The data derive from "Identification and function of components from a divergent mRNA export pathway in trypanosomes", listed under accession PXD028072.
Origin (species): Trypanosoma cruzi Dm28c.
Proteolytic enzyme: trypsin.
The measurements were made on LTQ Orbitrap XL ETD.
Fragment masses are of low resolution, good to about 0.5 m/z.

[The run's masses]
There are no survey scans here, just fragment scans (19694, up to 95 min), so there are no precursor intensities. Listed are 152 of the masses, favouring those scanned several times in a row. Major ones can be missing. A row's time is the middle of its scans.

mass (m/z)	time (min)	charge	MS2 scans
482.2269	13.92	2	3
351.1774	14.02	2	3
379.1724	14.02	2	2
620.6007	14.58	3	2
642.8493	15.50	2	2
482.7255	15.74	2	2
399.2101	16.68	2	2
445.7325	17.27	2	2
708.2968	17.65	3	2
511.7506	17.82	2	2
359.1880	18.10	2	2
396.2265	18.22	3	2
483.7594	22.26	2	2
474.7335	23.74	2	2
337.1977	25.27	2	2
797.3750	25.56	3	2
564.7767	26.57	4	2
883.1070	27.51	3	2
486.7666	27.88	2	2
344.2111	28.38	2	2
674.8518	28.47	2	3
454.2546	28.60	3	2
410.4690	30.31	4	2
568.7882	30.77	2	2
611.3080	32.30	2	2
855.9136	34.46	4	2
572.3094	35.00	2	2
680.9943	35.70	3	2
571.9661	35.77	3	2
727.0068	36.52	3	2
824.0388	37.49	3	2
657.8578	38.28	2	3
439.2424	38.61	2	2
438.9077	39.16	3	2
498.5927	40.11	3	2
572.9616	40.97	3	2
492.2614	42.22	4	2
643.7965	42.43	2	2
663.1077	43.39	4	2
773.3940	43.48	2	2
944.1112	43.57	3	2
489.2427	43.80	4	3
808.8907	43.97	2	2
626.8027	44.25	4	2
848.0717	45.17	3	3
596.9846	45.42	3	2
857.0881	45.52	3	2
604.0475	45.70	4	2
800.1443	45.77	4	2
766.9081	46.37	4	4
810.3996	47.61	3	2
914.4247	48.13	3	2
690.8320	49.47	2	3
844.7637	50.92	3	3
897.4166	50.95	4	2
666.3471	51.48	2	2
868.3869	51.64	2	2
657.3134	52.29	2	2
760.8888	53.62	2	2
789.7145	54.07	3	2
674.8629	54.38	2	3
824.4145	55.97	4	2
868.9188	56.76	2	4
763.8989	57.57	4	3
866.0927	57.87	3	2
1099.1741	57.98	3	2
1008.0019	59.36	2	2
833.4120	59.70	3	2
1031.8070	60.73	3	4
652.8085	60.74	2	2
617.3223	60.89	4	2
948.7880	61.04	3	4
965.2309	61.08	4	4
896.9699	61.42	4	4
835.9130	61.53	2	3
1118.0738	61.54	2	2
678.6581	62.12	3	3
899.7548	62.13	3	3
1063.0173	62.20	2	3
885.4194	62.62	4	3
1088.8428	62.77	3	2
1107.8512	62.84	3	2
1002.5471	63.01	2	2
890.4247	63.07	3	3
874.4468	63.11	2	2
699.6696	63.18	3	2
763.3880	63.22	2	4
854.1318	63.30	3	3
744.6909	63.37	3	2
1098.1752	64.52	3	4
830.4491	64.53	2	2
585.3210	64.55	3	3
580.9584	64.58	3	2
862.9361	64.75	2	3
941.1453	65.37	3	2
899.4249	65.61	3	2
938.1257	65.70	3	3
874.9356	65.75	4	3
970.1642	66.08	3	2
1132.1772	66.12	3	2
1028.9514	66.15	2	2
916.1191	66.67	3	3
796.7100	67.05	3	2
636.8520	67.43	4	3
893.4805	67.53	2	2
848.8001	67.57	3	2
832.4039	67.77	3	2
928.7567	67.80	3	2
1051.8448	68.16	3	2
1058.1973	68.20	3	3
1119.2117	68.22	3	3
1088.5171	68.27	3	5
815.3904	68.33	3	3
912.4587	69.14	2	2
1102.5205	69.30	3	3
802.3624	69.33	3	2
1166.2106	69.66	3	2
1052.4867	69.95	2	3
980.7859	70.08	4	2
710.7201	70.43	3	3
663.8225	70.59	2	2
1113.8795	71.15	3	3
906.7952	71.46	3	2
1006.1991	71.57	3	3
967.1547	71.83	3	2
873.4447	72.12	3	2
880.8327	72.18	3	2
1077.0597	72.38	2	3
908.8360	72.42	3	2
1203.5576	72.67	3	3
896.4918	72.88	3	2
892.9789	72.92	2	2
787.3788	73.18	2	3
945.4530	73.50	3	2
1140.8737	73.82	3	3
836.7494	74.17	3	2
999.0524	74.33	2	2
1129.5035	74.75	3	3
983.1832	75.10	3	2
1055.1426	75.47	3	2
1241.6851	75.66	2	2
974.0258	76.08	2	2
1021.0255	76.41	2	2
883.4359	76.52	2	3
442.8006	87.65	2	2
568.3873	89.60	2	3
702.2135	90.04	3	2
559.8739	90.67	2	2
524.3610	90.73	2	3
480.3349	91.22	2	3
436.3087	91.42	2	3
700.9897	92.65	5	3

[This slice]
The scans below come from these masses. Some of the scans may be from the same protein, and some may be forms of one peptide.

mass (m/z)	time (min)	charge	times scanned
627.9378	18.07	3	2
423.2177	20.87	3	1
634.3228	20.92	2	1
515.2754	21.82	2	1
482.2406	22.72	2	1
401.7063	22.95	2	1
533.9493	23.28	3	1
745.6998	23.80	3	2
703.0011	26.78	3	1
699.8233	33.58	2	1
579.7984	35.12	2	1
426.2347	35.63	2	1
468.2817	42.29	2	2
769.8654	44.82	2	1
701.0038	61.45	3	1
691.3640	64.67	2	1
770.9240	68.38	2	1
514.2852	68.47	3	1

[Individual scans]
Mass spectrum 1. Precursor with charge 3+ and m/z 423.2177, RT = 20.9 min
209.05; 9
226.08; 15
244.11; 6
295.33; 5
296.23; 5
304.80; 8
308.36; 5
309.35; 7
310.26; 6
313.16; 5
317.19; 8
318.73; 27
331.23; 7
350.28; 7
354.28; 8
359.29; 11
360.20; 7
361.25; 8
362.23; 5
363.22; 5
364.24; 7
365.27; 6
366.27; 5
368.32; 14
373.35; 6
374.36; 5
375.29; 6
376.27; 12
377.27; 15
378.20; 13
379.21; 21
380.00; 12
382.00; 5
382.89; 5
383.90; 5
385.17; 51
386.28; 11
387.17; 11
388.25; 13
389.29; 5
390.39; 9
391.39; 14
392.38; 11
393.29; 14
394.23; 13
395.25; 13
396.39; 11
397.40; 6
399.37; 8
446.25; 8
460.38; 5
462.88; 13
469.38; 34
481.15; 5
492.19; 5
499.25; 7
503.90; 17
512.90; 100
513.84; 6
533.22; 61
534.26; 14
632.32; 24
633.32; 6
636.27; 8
Rank 1: DKSPAHVSEAAR (0.99)
Protein: Uncharacterized protein (TCDM_08956, V5BFM4)
Peaks accounted for:
| m/z | ion |
|---|---|
| 226.08 | b2-H2O |
| 244.11 | b2 |
| 317.19 | y3 |
| 318.73 | b6++ |
| 331.23 | b3 |
| 368.32 | b7++ |
| 385.17 | y7++ or y11+++ |
| 446.25 | y4 |
| 469.38 | y9++ |
| 499.25 | b5 |
| 512.90 | y10++ |
| 533.22 | y5 |
| 534.26 | y5 isotope |
| 632.32 | y6 |
| 633.32 | y6 isotope |
| 636.27 | b6 |

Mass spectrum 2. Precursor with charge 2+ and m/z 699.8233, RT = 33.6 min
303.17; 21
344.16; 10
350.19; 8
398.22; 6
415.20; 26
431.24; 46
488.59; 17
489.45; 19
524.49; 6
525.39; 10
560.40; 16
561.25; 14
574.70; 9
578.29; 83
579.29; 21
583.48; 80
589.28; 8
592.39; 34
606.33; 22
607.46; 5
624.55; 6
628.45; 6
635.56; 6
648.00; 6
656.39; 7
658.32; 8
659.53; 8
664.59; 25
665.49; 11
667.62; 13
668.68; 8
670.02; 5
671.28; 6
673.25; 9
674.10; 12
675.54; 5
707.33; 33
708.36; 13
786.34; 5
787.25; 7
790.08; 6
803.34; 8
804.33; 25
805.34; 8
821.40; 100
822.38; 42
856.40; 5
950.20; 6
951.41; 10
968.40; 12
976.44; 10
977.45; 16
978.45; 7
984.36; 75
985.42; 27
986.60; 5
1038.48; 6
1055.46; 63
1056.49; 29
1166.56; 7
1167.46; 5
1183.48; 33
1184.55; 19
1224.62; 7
Rank 1: SQQAYNEFQQR (0.99)
Protein: Uncharacterized protein (TCDM_08956, V5BFM4)
Peaks accounted for:
| m/z | ion |
|---|---|
| 303.17 | y2 |
| 344.16 | b3 |
| 398.22 | b4-NH3 |
| 415.20 | b4 |
| 431.24 | y3 |
| 578.29 | y4 or b5 |
| 592.39 | y9++ |
| 656.39 | y10++ |
| 707.33 | y5 |
| 708.36 | y5 isotope |
| 803.34 | b7-H2O or y6-H2O |
| 804.33 | b7-NH3 or y6-NH3 |
| 821.40 | y6 |
| 822.38 | y6 isotope |
| 951.41 | b8-NH3 |
| 968.40 | b8 |
| 984.36 | y7 |
| 985.42 | y7 isotope |
| 1038.48 | y8-NH3 |
| 1055.46 | y8 |
| 1056.49 | y8 isotope |
| 1166.56 | y9-NH3 |
| 1167.46 | y9-NH3 isotope |
| 1183.48 | y9 |
| 1184.55 | y9 isotope |
| 1224.62 | b10 |

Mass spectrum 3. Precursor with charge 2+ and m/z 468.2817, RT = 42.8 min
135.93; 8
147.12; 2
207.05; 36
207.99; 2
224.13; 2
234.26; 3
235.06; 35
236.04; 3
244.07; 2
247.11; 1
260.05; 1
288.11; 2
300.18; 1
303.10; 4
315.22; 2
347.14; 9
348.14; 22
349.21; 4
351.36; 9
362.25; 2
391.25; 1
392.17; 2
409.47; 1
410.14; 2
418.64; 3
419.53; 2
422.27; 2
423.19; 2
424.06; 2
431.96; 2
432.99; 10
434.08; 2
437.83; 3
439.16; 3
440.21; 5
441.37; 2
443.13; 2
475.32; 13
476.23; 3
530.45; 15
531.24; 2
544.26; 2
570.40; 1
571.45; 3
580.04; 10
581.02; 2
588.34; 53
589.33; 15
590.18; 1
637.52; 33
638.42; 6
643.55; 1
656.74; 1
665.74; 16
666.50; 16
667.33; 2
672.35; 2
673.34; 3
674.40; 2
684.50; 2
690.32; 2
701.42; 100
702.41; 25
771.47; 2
Rank 1: AYLLQTVK (0.99)
Protein: Uncharacterized protein (TCDM_08956, V5BFM4)
Peaks accounted for:
| m/z | ion |
|---|---|
| 135.93 | imm. Y |
| 207.05 | a2 |
| 235.06 | b2 |
| 347.14 | y3 |
| 348.14 | b3 |
| 351.36 | y6++ |
| 432.99 | y7++ |
| 475.32 | y4 |
| 476.23 | y4 isotope |
| 588.34 | y5 |
| 589.33 | b5 |
| 590.18 | b5 isotope |
| 673.34 | b6-NH3 |
| 701.42 | y6 |
| 702.41 | y6 isotope |

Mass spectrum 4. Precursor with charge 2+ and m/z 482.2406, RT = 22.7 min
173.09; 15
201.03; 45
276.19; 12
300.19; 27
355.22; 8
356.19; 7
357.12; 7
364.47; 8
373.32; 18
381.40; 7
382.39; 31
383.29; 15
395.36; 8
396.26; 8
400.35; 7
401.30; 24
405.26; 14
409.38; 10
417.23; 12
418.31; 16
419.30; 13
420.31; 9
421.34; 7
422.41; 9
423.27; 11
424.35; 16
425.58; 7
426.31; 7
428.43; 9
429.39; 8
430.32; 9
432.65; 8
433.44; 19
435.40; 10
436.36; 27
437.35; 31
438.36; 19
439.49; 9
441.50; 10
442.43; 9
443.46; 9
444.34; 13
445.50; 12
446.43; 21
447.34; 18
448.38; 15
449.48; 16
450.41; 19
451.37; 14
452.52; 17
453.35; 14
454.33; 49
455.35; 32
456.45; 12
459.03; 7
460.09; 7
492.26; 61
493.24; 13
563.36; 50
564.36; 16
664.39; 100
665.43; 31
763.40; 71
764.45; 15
Rank 1: AEVTASETR (0.99)
Protein: Uncharacterized protein (TCDM_08956, V5BFM4)
Peaks accounted for:
| m/z | ion |
|---|---|
| 173.09 | a2 |
| 201.03 | b2 |
| 276.19 | y2 |
| 300.19 | b3 |
| 382.39 | y7++ |
| 401.30 | b4 |
| 405.26 | y3 |
| 454.33 | b5-H2O |
| 492.26 | y4 |
| 493.24 | y4 isotope |
| 563.36 | y5 |
| 564.36 | y5 isotope |
| 664.39 | y6 |
| 665.43 | y6 isotope |
| 763.40 | y7 |
| 764.45 | y7 isotope |

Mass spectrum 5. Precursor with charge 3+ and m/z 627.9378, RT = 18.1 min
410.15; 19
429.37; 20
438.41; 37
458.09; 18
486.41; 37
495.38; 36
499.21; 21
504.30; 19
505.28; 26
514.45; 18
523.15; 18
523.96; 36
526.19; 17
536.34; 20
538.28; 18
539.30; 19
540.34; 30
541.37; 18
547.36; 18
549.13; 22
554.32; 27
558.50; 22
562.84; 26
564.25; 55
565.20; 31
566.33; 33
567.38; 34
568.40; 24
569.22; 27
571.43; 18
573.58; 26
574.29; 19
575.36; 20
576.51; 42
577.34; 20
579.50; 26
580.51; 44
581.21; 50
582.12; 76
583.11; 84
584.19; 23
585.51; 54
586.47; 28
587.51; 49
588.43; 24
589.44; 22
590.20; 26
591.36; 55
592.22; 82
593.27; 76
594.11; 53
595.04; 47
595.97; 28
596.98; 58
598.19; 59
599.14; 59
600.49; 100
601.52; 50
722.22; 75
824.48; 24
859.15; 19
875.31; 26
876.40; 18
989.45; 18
Rank 1: M[+15.9949]SNRPTGDGGGNTGNSSEK (0.90)
Protein: Uncharacterized protein (TCDM_08956, V5BFM4)
Peaks accounted for:
| m/z | ion |
|---|---|
| 495.38 | b10++ |
| 504.30 | y11++ |
| 505.28 | b4 |
| 523.96 | b11++ |
| 564.25 | y5 |
| 590.20 | y13++ |
| 722.22 | y7 |
| 824.48 | y17++ |
| 875.31 | b8 |
| 876.40 | b8 isotope |
| 989.45 | b10 |

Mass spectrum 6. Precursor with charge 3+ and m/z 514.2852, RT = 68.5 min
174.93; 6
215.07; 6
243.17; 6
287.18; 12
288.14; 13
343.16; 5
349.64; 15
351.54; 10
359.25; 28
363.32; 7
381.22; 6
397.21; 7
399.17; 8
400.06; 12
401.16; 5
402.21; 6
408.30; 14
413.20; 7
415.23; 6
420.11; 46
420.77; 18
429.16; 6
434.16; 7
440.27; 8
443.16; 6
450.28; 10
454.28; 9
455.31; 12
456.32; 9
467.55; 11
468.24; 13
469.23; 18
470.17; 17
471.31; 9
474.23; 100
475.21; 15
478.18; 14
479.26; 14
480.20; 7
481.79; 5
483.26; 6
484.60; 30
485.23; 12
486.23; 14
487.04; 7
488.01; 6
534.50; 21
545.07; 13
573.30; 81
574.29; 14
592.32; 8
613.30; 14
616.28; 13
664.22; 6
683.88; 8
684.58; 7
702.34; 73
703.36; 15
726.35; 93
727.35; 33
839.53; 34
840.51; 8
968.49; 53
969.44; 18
Rank 1: LPLEC[+57.0215]ILEVDALR (0.99)
Protein: Uncharacterized protein (TCDM_08956, V5BFM4)
Peaks accounted for:
| m/z | ion |
|---|---|
| 287.18 | y5++ |
| 288.14 | y2 |
| 351.54 | y6++ |
| 359.25 | y3 |
| 399.17 | y7-H2O++ |
| 408.30 | y7++ |
| 420.11 | b7++ |
| 474.23 | y4 |
| 475.21 | y4 isotope |
| 484.60 | b8++ |
| 534.50 | b9++ |
| 545.07 | y9++ |
| 573.30 | y5 |
| 574.29 | y5 isotope |
| 613.30 | b5 |
| 683.88 | b12++ |
| 702.34 | y6 |
| 703.36 | y6 isotope |
| 726.35 | b6 |
| 727.35 | b6 isotope |
| 839.53 | b7 |
| 840.51 | b7 isotope |
| 968.49 | b8 |
| 969.44 | b8 isotope |

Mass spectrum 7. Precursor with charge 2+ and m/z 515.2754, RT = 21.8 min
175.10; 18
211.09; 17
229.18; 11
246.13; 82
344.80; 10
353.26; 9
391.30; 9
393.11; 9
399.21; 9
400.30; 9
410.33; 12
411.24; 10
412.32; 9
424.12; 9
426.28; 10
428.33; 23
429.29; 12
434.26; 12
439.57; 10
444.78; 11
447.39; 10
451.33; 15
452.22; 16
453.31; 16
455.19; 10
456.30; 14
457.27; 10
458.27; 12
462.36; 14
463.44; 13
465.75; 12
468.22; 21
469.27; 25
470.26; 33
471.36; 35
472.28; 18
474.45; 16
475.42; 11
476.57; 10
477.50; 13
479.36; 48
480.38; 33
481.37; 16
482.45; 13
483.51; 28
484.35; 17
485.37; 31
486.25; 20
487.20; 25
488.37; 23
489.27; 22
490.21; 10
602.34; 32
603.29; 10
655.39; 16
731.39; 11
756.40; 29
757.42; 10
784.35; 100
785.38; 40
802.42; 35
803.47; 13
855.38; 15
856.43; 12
Rank 1: ARAELNEAR (0.99)
Protein: Uncharacterized protein (TCDM_08956, V5BFM4)
Peaks accounted for:
| m/z | ion |
|---|---|
| 175.10 | y1 |
| 211.09 | b2-NH3 |
| 229.18 | y2-NH3 |
| 246.13 | y2 |
| 489.27 | y4 |
| 602.34 | y5 |
| 603.29 | y5 isotope |
| 655.39 | b6 |
| 731.39 | y6 |
| 784.35 | b7 |
| 785.38 | b7 isotope |
| 802.42 | y7 |
| 803.47 | y7 isotope |
| 855.38 | b8 |

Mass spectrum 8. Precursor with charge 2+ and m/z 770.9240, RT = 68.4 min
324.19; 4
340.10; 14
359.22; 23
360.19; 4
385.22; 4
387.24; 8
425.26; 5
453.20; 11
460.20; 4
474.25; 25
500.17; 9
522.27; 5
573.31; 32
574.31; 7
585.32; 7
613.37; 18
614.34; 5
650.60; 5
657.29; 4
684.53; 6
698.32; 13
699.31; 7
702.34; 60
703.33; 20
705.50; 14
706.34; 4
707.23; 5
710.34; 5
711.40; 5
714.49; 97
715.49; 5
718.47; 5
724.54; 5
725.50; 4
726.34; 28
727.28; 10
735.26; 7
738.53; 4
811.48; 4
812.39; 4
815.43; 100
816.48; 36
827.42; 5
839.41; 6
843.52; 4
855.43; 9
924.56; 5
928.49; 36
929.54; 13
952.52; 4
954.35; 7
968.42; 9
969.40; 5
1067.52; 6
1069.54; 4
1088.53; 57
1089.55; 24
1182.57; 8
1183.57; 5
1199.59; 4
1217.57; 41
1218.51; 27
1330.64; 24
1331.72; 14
Same neutral mass as scan 6, at another charge and at about the same time. The peaks in common include that scan's b5, b6, b7, b8, y3, y4, y5 and y6.
Rank 1: LPLEC[+57.0215]ILEVDALR (0.99)
Protein: Uncharacterized protein (TCDM_08956, V5BFM4)
Peaks accounted for:
| m/z | ion |
|---|---|
| 324.19 | b3 |
| 359.22 | y3 |
| 360.19 | y3 isotope |
| 425.26 | a4 |
| 453.20 | b4 |
| 474.25 | y4 |
| 573.31 | y5 |
| 574.31 | y5 isotope |
| 585.32 | a5 |
| 613.37 | b5 |
| 614.34 | b5 isotope |
| 698.32 | a6 |
| 702.34 | y6 |
| 703.33 | y6 isotope |
| 705.50 | y12-H2O++ |
| 714.49 | y12++ |
| 726.34 | b6 |
| 727.28 | b6 isotope |
| 811.48 | a7 |
| 815.43 | y7 |
| 816.48 | y7 isotope |
| 839.41 | b7 |
| 928.49 | y8 |
| 929.54 | y8 isotope |
| 968.42 | b8 |
| 969.40 | b8 isotope |
| 1067.52 | b9 |
| 1088.53 | y9 |
| 1089.55 | y9 isotope |
| 1182.57 | b10 |
| 1183.57 | b10 isotope |
| 1199.59 | y10-H2O |
| 1217.57 | y10 |
| 1218.51 | y10 isotope |
| 1330.64 | y11 |
| 1331.72 | y11 isotope |

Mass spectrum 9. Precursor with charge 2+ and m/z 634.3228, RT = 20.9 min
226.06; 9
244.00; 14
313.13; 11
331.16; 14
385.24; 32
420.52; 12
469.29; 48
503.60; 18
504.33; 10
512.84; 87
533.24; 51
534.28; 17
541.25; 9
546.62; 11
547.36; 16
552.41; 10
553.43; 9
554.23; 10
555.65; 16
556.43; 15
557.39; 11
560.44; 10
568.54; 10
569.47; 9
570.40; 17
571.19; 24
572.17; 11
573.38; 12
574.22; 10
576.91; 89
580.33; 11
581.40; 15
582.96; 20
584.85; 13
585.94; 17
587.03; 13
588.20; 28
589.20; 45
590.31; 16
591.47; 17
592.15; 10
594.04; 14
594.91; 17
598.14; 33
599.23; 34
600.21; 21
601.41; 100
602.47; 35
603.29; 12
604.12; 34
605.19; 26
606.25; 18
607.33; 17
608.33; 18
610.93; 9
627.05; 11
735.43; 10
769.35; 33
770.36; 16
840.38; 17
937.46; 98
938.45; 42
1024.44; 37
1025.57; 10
Same neutral mass as scan 1, in a different charge state and at about the same time. The peaks in common include that scan's b2, b3, y5, y9++ and y10++.
Rank 1: DKSPAHVSEAAR (0.99)
Protein: Uncharacterized protein (TCDM_08956, V5BFM4)
Peaks accounted for:
| m/z | ion |
|---|---|
| 226.06 | b2-H2O |
| 244.00 | b2 |
| 313.13 | b3-H2O |
| 331.16 | b3 |
| 385.24 | y7++ |
| 469.29 | y9++ |
| 512.84 | y10++ |
| 533.24 | y5 |
| 534.28 | y5 isotope |
| 576.91 | y11++ |
| 735.43 | b7 |
| 769.35 | y7 |
| 770.36 | y7 isotope |
| 840.38 | y8 |
| 937.46 | y9 |
| 938.45 | y9 isotope |
| 1024.44 | y10 |
| 1025.57 | y10 isotope |

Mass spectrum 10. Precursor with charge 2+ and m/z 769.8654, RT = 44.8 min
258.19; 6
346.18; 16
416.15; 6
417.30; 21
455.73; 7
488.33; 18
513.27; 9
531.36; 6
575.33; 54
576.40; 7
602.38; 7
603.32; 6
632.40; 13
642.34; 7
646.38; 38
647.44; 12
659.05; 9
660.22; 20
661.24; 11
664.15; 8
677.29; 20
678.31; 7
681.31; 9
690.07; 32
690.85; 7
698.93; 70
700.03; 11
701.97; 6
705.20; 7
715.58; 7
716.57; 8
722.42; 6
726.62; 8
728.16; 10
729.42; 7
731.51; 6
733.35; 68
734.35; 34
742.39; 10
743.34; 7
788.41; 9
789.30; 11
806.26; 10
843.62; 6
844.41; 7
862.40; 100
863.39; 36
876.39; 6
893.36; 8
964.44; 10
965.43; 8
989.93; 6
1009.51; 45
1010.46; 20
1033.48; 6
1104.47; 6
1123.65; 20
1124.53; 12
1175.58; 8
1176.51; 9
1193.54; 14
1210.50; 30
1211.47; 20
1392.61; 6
Rank 1: AAWSNFESASAAAQK (0.99)
Protein: Uncharacterized protein (TCDM_08956, V5BFM4)
Peaks accounted for:
| m/z | ion |
|---|---|
| 258.19 | y2-NH3 |
| 346.18 | y3 |
| 416.15 | b4 |
| 417.30 | y4 |
| 488.33 | y5 |
| 513.27 | b5-NH3 |
| 575.33 | y6 |
| 576.40 | y6 isotope |
| 646.38 | y7 |
| 647.44 | y7 isotope |
| 660.22 | b6-NH3 |
| 661.24 | b6-NH3 isotope |
| 677.29 | b6 |
| 678.31 | b6 isotope |
| 690.07 | y13-H2O++ |
| 698.93 | y13++ |
| 733.35 | y8 |
| 734.35 | y8 isotope |
| 788.41 | b7-H2O |
| 789.30 | b7-NH3 |
| 806.26 | b7 |
| 844.41 | y9-H2O |
| 862.40 | y9 |
| 863.39 | y9 isotope |
| 876.39 | b8-NH3 |
| 893.36 | b8 |
| 964.44 | b9 |
| 965.43 | b9 isotope |
| 1009.51 | y10 |
| 1010.46 | y10 isotope |
| 1033.48 | b10-H2O |
| 1104.47 | b11-H2O |
| 1123.65 | y11 |
| 1124.53 | y11 isotope |
| 1175.58 | b12-H2O |
| 1176.51 | b12-NH3 |
| 1193.54 | b12 |
| 1210.50 | y12 |
| 1211.47 | y12 isotope |
| 1392.61 | b14 |

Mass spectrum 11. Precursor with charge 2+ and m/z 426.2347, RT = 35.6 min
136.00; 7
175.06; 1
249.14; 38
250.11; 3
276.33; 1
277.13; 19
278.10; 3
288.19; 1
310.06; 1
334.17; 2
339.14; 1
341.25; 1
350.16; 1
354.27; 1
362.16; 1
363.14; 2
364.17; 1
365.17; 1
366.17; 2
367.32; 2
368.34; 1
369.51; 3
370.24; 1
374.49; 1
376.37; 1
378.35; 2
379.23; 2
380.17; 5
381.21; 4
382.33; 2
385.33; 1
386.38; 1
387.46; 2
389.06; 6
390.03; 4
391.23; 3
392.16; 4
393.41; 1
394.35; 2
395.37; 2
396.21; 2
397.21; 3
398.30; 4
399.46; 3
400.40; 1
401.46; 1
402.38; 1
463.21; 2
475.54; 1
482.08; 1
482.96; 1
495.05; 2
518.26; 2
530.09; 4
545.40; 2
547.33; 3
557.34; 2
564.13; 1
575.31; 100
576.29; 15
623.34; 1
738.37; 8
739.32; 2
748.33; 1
Rank 1: LYGETLR (0.99)
Protein: Uncharacterized protein (TCDM_08956, V5BFM4)
Peaks accounted for:
| m/z | ion |
|---|---|
| 136.00 | imm. Y |
| 249.14 | a2 |
| 277.13 | b2 |
| 518.26 | y4 |
| 575.31 | y5 |
| 576.29 | y5 isotope |
| 738.37 | y6 |
| 739.32 | y6 isotope |

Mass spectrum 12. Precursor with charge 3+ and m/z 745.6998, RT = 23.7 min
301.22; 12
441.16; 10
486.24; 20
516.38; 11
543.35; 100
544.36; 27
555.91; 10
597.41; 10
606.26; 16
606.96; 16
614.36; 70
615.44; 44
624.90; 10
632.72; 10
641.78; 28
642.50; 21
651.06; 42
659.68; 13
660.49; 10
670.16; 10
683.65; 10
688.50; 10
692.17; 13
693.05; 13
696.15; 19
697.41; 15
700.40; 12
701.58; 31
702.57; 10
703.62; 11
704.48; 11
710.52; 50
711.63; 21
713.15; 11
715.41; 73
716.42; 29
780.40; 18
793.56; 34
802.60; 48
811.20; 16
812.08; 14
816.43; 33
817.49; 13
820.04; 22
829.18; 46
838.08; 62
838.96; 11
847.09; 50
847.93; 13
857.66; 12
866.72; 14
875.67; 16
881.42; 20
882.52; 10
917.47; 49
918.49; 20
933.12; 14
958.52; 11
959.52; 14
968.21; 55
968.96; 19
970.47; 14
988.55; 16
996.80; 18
Rank 1: KGAPQTSSSGGSTTATTTAGNAGPK (0.99)
Protein: Uncharacterized protein (TCDM_08956, V5BFM4)
Peaks accounted for:
| m/z | ion |
|---|---|
| 301.22 | y3 |
| 486.24 | y5 |
| 543.35 | y6 |
| 544.36 | y6 isotope |
| 614.36 | y7 |
| 651.06 | b15-H2O++ |
| 697.41 | y8-H2O |
| 701.58 | b16-H2O++ |
| 710.52 | b16++ |
| 715.41 | y8 |
| 716.42 | y8 isotope |
| 802.60 | b18-H2O++ |
| 816.43 | y9 |
| 817.49 | y9 isotope |
| 838.08 | b19-H2O++ |
| 847.09 | b19++ |
| 875.67 | b20++ |
| 917.47 | y10 |
| 918.49 | y10 isotope |
| 958.52 | b11 |
| 968.21 | b22++ |
| 970.47 | y11-H2O |
| 988.55 | y11 |

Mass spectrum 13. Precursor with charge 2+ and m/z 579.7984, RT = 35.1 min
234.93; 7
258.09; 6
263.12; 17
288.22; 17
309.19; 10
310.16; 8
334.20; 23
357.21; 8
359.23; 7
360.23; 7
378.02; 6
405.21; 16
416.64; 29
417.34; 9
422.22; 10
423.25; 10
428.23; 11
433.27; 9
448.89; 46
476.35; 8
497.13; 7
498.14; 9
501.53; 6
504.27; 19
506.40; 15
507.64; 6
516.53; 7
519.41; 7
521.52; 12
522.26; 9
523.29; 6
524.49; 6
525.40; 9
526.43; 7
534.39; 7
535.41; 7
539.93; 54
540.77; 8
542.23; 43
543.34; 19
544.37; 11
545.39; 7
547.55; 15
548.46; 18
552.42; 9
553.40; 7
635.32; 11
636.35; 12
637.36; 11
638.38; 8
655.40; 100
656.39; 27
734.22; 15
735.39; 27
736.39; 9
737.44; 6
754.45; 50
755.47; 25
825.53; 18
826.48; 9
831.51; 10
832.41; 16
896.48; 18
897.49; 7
Rank 1: FDAAVLNSHGK (0.99)
Protein: Uncharacterized protein (TCDM_08956, V5BFM4)
Peaks accounted for:
| m/z | ion |
|---|---|
| 263.12 | b2 |
| 334.20 | b3 |
| 405.21 | b4 |
| 428.23 | y4 |
| 448.89 | y9++ |
| 504.27 | b5 |
| 506.40 | y10++ |
| 542.23 | y5 |
| 543.34 | y5 isotope |
| 655.40 | y6 |
| 656.39 | y6 isotope |
| 754.45 | y7 |
| 755.47 | y7 isotope |
| 825.53 | y8 |
| 826.48 | y8 isotope |
| 896.48 | y9 |
| 897.49 | y9 isotope |

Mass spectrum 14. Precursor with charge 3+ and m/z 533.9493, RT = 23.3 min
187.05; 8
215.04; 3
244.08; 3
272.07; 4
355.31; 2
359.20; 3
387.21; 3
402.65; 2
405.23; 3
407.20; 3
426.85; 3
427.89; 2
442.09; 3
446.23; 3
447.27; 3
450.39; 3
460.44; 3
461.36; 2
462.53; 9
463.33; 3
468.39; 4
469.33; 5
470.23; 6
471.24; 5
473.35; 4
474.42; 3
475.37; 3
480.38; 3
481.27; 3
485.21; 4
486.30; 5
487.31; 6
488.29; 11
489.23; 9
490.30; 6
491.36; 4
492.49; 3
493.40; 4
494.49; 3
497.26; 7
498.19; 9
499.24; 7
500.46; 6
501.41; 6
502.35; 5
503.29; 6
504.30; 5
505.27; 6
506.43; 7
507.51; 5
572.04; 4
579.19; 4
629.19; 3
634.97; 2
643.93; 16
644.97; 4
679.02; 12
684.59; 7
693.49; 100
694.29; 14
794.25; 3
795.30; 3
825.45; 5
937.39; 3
Rank 1: TIVEEEKGGQREPK (0.99)
Protein: Uncharacterized protein (TCDM_08956, V5BFM4)
Peaks accounted for:
| m/z | ion |
|---|---|
| 187.05 | a2 or y3++ |
| 215.04 | b2 |
| 244.08 | y2 |
| 462.53 | y12+++ |
| 643.93 | y11++ |
| 679.02 | b12++ |
| 693.49 | y12++ |

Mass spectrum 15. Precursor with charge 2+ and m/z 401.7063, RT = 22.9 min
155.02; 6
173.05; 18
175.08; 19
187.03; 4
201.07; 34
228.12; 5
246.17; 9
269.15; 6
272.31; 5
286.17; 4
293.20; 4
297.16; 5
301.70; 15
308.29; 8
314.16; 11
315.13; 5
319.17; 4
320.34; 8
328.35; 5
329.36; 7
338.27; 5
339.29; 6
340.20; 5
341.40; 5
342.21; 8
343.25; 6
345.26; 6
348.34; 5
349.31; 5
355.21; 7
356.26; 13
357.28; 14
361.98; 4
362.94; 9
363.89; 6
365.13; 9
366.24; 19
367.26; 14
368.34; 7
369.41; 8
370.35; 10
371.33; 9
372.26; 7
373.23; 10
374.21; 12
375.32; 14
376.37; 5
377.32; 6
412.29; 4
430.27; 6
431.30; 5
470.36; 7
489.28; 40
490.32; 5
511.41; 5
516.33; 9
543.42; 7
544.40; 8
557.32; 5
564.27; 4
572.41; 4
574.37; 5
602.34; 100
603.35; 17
Compared with scan 7, the neutral mass is about 227.14 Da lighter. The peaks in common include scan 7's y1, y2, y4 and y5. Shifted by that mass: that scan's b7 to 557.32 (b5 here).
Rank 1: AELNEAR (0.99)
Protein: Uncharacterized protein (TCDM_08956, V5BFM4)
Peaks accounted for:
| m/z | ion |
|---|---|
| 173.05 | a2 |
| 175.08 | y1 |
| 201.07 | b2 |
| 228.12 | y2-H2O |
| 246.17 | y2 |
| 286.17 | a3 |
| 301.70 | y5++ |
| 314.16 | b3 |
| 357.28 | y3-H2O or y6-H2O++ |
| 366.24 | y6++ |
| 375.32 | y3 |
| 489.28 | y4 |
| 490.32 | y4 isotope |
| 557.32 | b5 |
| 602.34 | y5 |
| 603.35 | y5 isotope |

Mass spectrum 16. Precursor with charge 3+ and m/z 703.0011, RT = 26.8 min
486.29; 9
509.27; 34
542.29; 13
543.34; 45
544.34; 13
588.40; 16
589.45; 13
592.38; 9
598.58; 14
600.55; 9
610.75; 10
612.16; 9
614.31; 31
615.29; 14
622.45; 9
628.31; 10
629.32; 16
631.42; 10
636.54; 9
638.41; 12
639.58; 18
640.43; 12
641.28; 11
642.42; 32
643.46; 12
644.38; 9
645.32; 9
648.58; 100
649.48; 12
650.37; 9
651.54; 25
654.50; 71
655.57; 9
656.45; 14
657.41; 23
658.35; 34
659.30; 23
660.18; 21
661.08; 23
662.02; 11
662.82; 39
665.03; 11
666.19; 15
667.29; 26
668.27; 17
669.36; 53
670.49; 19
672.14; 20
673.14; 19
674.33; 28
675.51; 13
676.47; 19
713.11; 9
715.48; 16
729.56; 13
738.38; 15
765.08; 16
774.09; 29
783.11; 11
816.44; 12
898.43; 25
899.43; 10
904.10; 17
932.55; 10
Relative to scan 12, the neutral mass is about 128.10 Da lighter. The peaks in common include that scan's y5, y6, y7, y8 and y9. Moved by the same mass, divided by the ion's charge: scan 12's b22++ to 904.10 (b21++ here).
Rank 1: GAPQTSSSGGSTTATTTAGNAGPK (0.90)
Protein: Uncharacterized protein (TCDM_08956, V5BFM4)
Peaks accounted for:
| m/z | ion |
|---|---|
| 486.29 | y5 |
| 542.29 | b6 |
| 543.34 | y6 |
| 544.34 | y6 isotope |
| 614.31 | y7 |
| 615.29 | y7 isotope |
| 629.32 | b7 |
| 639.58 | y14++ |
| 715.48 | y8 |
| 816.44 | y9 |
| 904.10 | b21++ |
| 932.55 | b22++ or y21-H2O++ |

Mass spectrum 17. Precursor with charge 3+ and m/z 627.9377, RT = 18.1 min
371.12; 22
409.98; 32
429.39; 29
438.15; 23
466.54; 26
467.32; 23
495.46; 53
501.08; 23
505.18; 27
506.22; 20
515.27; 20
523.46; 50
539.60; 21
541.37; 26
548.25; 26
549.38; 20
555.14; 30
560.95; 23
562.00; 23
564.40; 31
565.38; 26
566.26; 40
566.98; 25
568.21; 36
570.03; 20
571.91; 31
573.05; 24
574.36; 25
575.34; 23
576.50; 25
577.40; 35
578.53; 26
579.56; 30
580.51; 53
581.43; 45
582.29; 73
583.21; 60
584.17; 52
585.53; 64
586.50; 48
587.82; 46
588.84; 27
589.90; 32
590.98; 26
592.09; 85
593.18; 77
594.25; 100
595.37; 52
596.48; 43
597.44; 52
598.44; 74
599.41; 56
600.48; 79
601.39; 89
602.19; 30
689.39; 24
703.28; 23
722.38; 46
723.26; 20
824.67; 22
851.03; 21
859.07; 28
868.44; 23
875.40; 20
The same precursor as scan 5 and at about the same time. Recurring here: scan 5's b4, b8, b10++, y5, y7 and y17++.
Rank 1: M[+15.9949]SNRPTGDGGGNTGNSSEK (0.99)
Protein: Uncharacterized protein (TCDM_08956, V5BFM4)
Peaks accounted for:
| m/z | ion |
|---|---|
| 438.15 | b8++ or y9-H2O++ |
| 495.46 | b10++ |
| 505.18 | b4 |
| 562.00 | y12++ |
| 564.40 | y5 |
| 689.39 | y15++ |
| 703.28 | b6 |
| 722.38 | y7 |
| 723.26 | y7 isotope |
| 824.67 | y17++ |
| 875.40 | b8 |

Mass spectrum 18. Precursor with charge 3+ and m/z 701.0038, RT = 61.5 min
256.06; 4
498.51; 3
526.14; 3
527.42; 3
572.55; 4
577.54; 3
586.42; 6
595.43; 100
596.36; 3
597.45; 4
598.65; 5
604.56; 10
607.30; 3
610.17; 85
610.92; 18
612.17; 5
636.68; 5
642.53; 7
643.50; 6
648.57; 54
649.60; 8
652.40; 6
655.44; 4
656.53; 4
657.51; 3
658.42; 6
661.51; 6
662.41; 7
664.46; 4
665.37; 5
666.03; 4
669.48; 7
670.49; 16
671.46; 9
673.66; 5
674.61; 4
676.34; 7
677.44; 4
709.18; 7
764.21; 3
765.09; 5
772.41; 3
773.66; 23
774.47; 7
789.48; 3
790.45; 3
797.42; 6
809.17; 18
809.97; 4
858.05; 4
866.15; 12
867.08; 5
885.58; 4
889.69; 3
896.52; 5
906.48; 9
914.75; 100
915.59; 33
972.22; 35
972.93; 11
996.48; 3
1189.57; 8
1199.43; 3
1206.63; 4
Rank 1: GTDPNAESWFGQTIHALEK (0.99)
Protein: Uncharacterized protein (TCDM_08956, V5BFM4)
Peaks accounted for:
| m/z | ion |
|---|---|
| 256.06 | b3-H2O |
| 597.45 | y5 |
| 610.17 | y16+++ |
| 648.57 | y17+++ |
| 665.37 | y11++ |
| 772.41 | b8 |
| 773.66 | y13++ |
| 809.17 | y14++ |
| 866.15 | y15++ |
| 914.75 | y16++ |
| 972.22 | y17++ |
| 996.48 | y9 |

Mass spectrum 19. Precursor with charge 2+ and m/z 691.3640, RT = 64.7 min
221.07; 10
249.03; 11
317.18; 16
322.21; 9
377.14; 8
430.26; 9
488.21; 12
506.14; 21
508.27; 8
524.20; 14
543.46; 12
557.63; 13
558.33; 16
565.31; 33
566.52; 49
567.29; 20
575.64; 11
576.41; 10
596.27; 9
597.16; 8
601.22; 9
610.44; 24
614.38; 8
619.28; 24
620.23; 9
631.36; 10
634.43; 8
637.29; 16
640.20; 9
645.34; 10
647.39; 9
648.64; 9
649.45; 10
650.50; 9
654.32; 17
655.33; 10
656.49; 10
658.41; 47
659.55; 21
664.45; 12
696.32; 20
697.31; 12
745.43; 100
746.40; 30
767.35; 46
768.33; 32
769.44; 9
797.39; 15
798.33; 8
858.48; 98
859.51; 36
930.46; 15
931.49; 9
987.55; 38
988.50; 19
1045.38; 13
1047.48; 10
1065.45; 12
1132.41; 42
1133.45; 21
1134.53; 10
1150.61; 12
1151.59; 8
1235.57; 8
Rank 1: SGSYELSDLLGLK (0.99)
Protein: Uncharacterized protein (TCDM_08397, V5ASF1)
Peaks accounted for:
| m/z | ion |
|---|---|
| 317.18 | y3 |
| 377.14 | b4-H2O |
| 430.26 | y4 |
| 506.14 | b5-H2O |
| 524.20 | b5 |
| 543.46 | y5 |
| 619.28 | b6-H2O or y11++ |
| 637.29 | b6 |
| 658.41 | y6 |
| 659.55 | y6 isotope |
| 696.32 | a7 |
| 745.43 | y7 |
| 746.40 | y7 isotope |
| 858.48 | y8 |
| 859.51 | y8 isotope |
| 987.55 | y9 |
| 988.50 | y9 isotope |
| 1047.48 | b10-H2O |
| 1065.45 | b10 |
| 1150.61 | y10 |
| 1151.59 | y10 isotope |
| 1235.57 | b12 |

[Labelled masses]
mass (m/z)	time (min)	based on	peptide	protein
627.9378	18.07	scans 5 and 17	M[+15.9949]SNRPTGDGGGNTGNSSEK	Uncharacterized protein (V5BFM4)
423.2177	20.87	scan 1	DKSPAHVSEAAR	Uncharacterized protein (V5BFM4)
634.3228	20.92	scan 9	DKSPAHVSEAAR	Uncharacterized protein (V5BFM4)
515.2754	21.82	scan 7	ARAELNEAR	Uncharacterized protein (V5BFM4)
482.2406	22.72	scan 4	AEVTASETR	Uncharacterized protein (V5BFM4)
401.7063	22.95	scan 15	AELNEAR	Uncharacterized protein (V5BFM4)
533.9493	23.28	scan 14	TIVEEEKGGQREPK	Uncharacterized protein (V5BFM4)
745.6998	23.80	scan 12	KGAPQTSSSGGSTTATTTAGNAGPK	Uncharacterized protein (V5BFM4)
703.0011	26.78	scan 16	GAPQTSSSGGSTTATTTAGNAGPK	Uncharacterized protein (V5BFM4)
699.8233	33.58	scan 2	SQQAYNEFQQR	Uncharacterized protein (V5BFM4)
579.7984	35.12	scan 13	FDAAVLNSHGK	Uncharacterized protein (V5BFM4)
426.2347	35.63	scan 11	LYGETLR	Uncharacterized protein (V5BFM4)
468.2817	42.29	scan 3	AYLLQTVK	Uncharacterized protein (V5BFM4)
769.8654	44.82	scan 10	AAWSNFESASAAAQK	Uncharacterized protein (V5BFM4)
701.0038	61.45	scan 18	GTDPNAESWFGQTIHALEK	Uncharacterized protein (V5BFM4)
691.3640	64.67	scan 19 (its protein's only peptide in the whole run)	SGSYELSDLLGLK	Uncharacterized protein (V5ASF1) (rests on one peptide)
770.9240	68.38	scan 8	LPLEC[+57.0215]ILEVDALR	Uncharacterized protein (V5BFM4)
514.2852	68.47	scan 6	LPLEC[+57.0215]ILEVDALR	Uncharacterized protein (V5BFM4)

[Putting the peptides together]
- Scans 1, 2, 3, 4, 5, 6, 7, 8, 9, 10, 11, 12, 13, 14, 15, 16, 17 and 18: 15 peptides of Uncharacterized protein (TCDM_08956, V5BFM4). These scans cover residues 62-69, 72-103, 112-169, 176-182, 210-220, 392-428 and 433-451 of its 457 residues.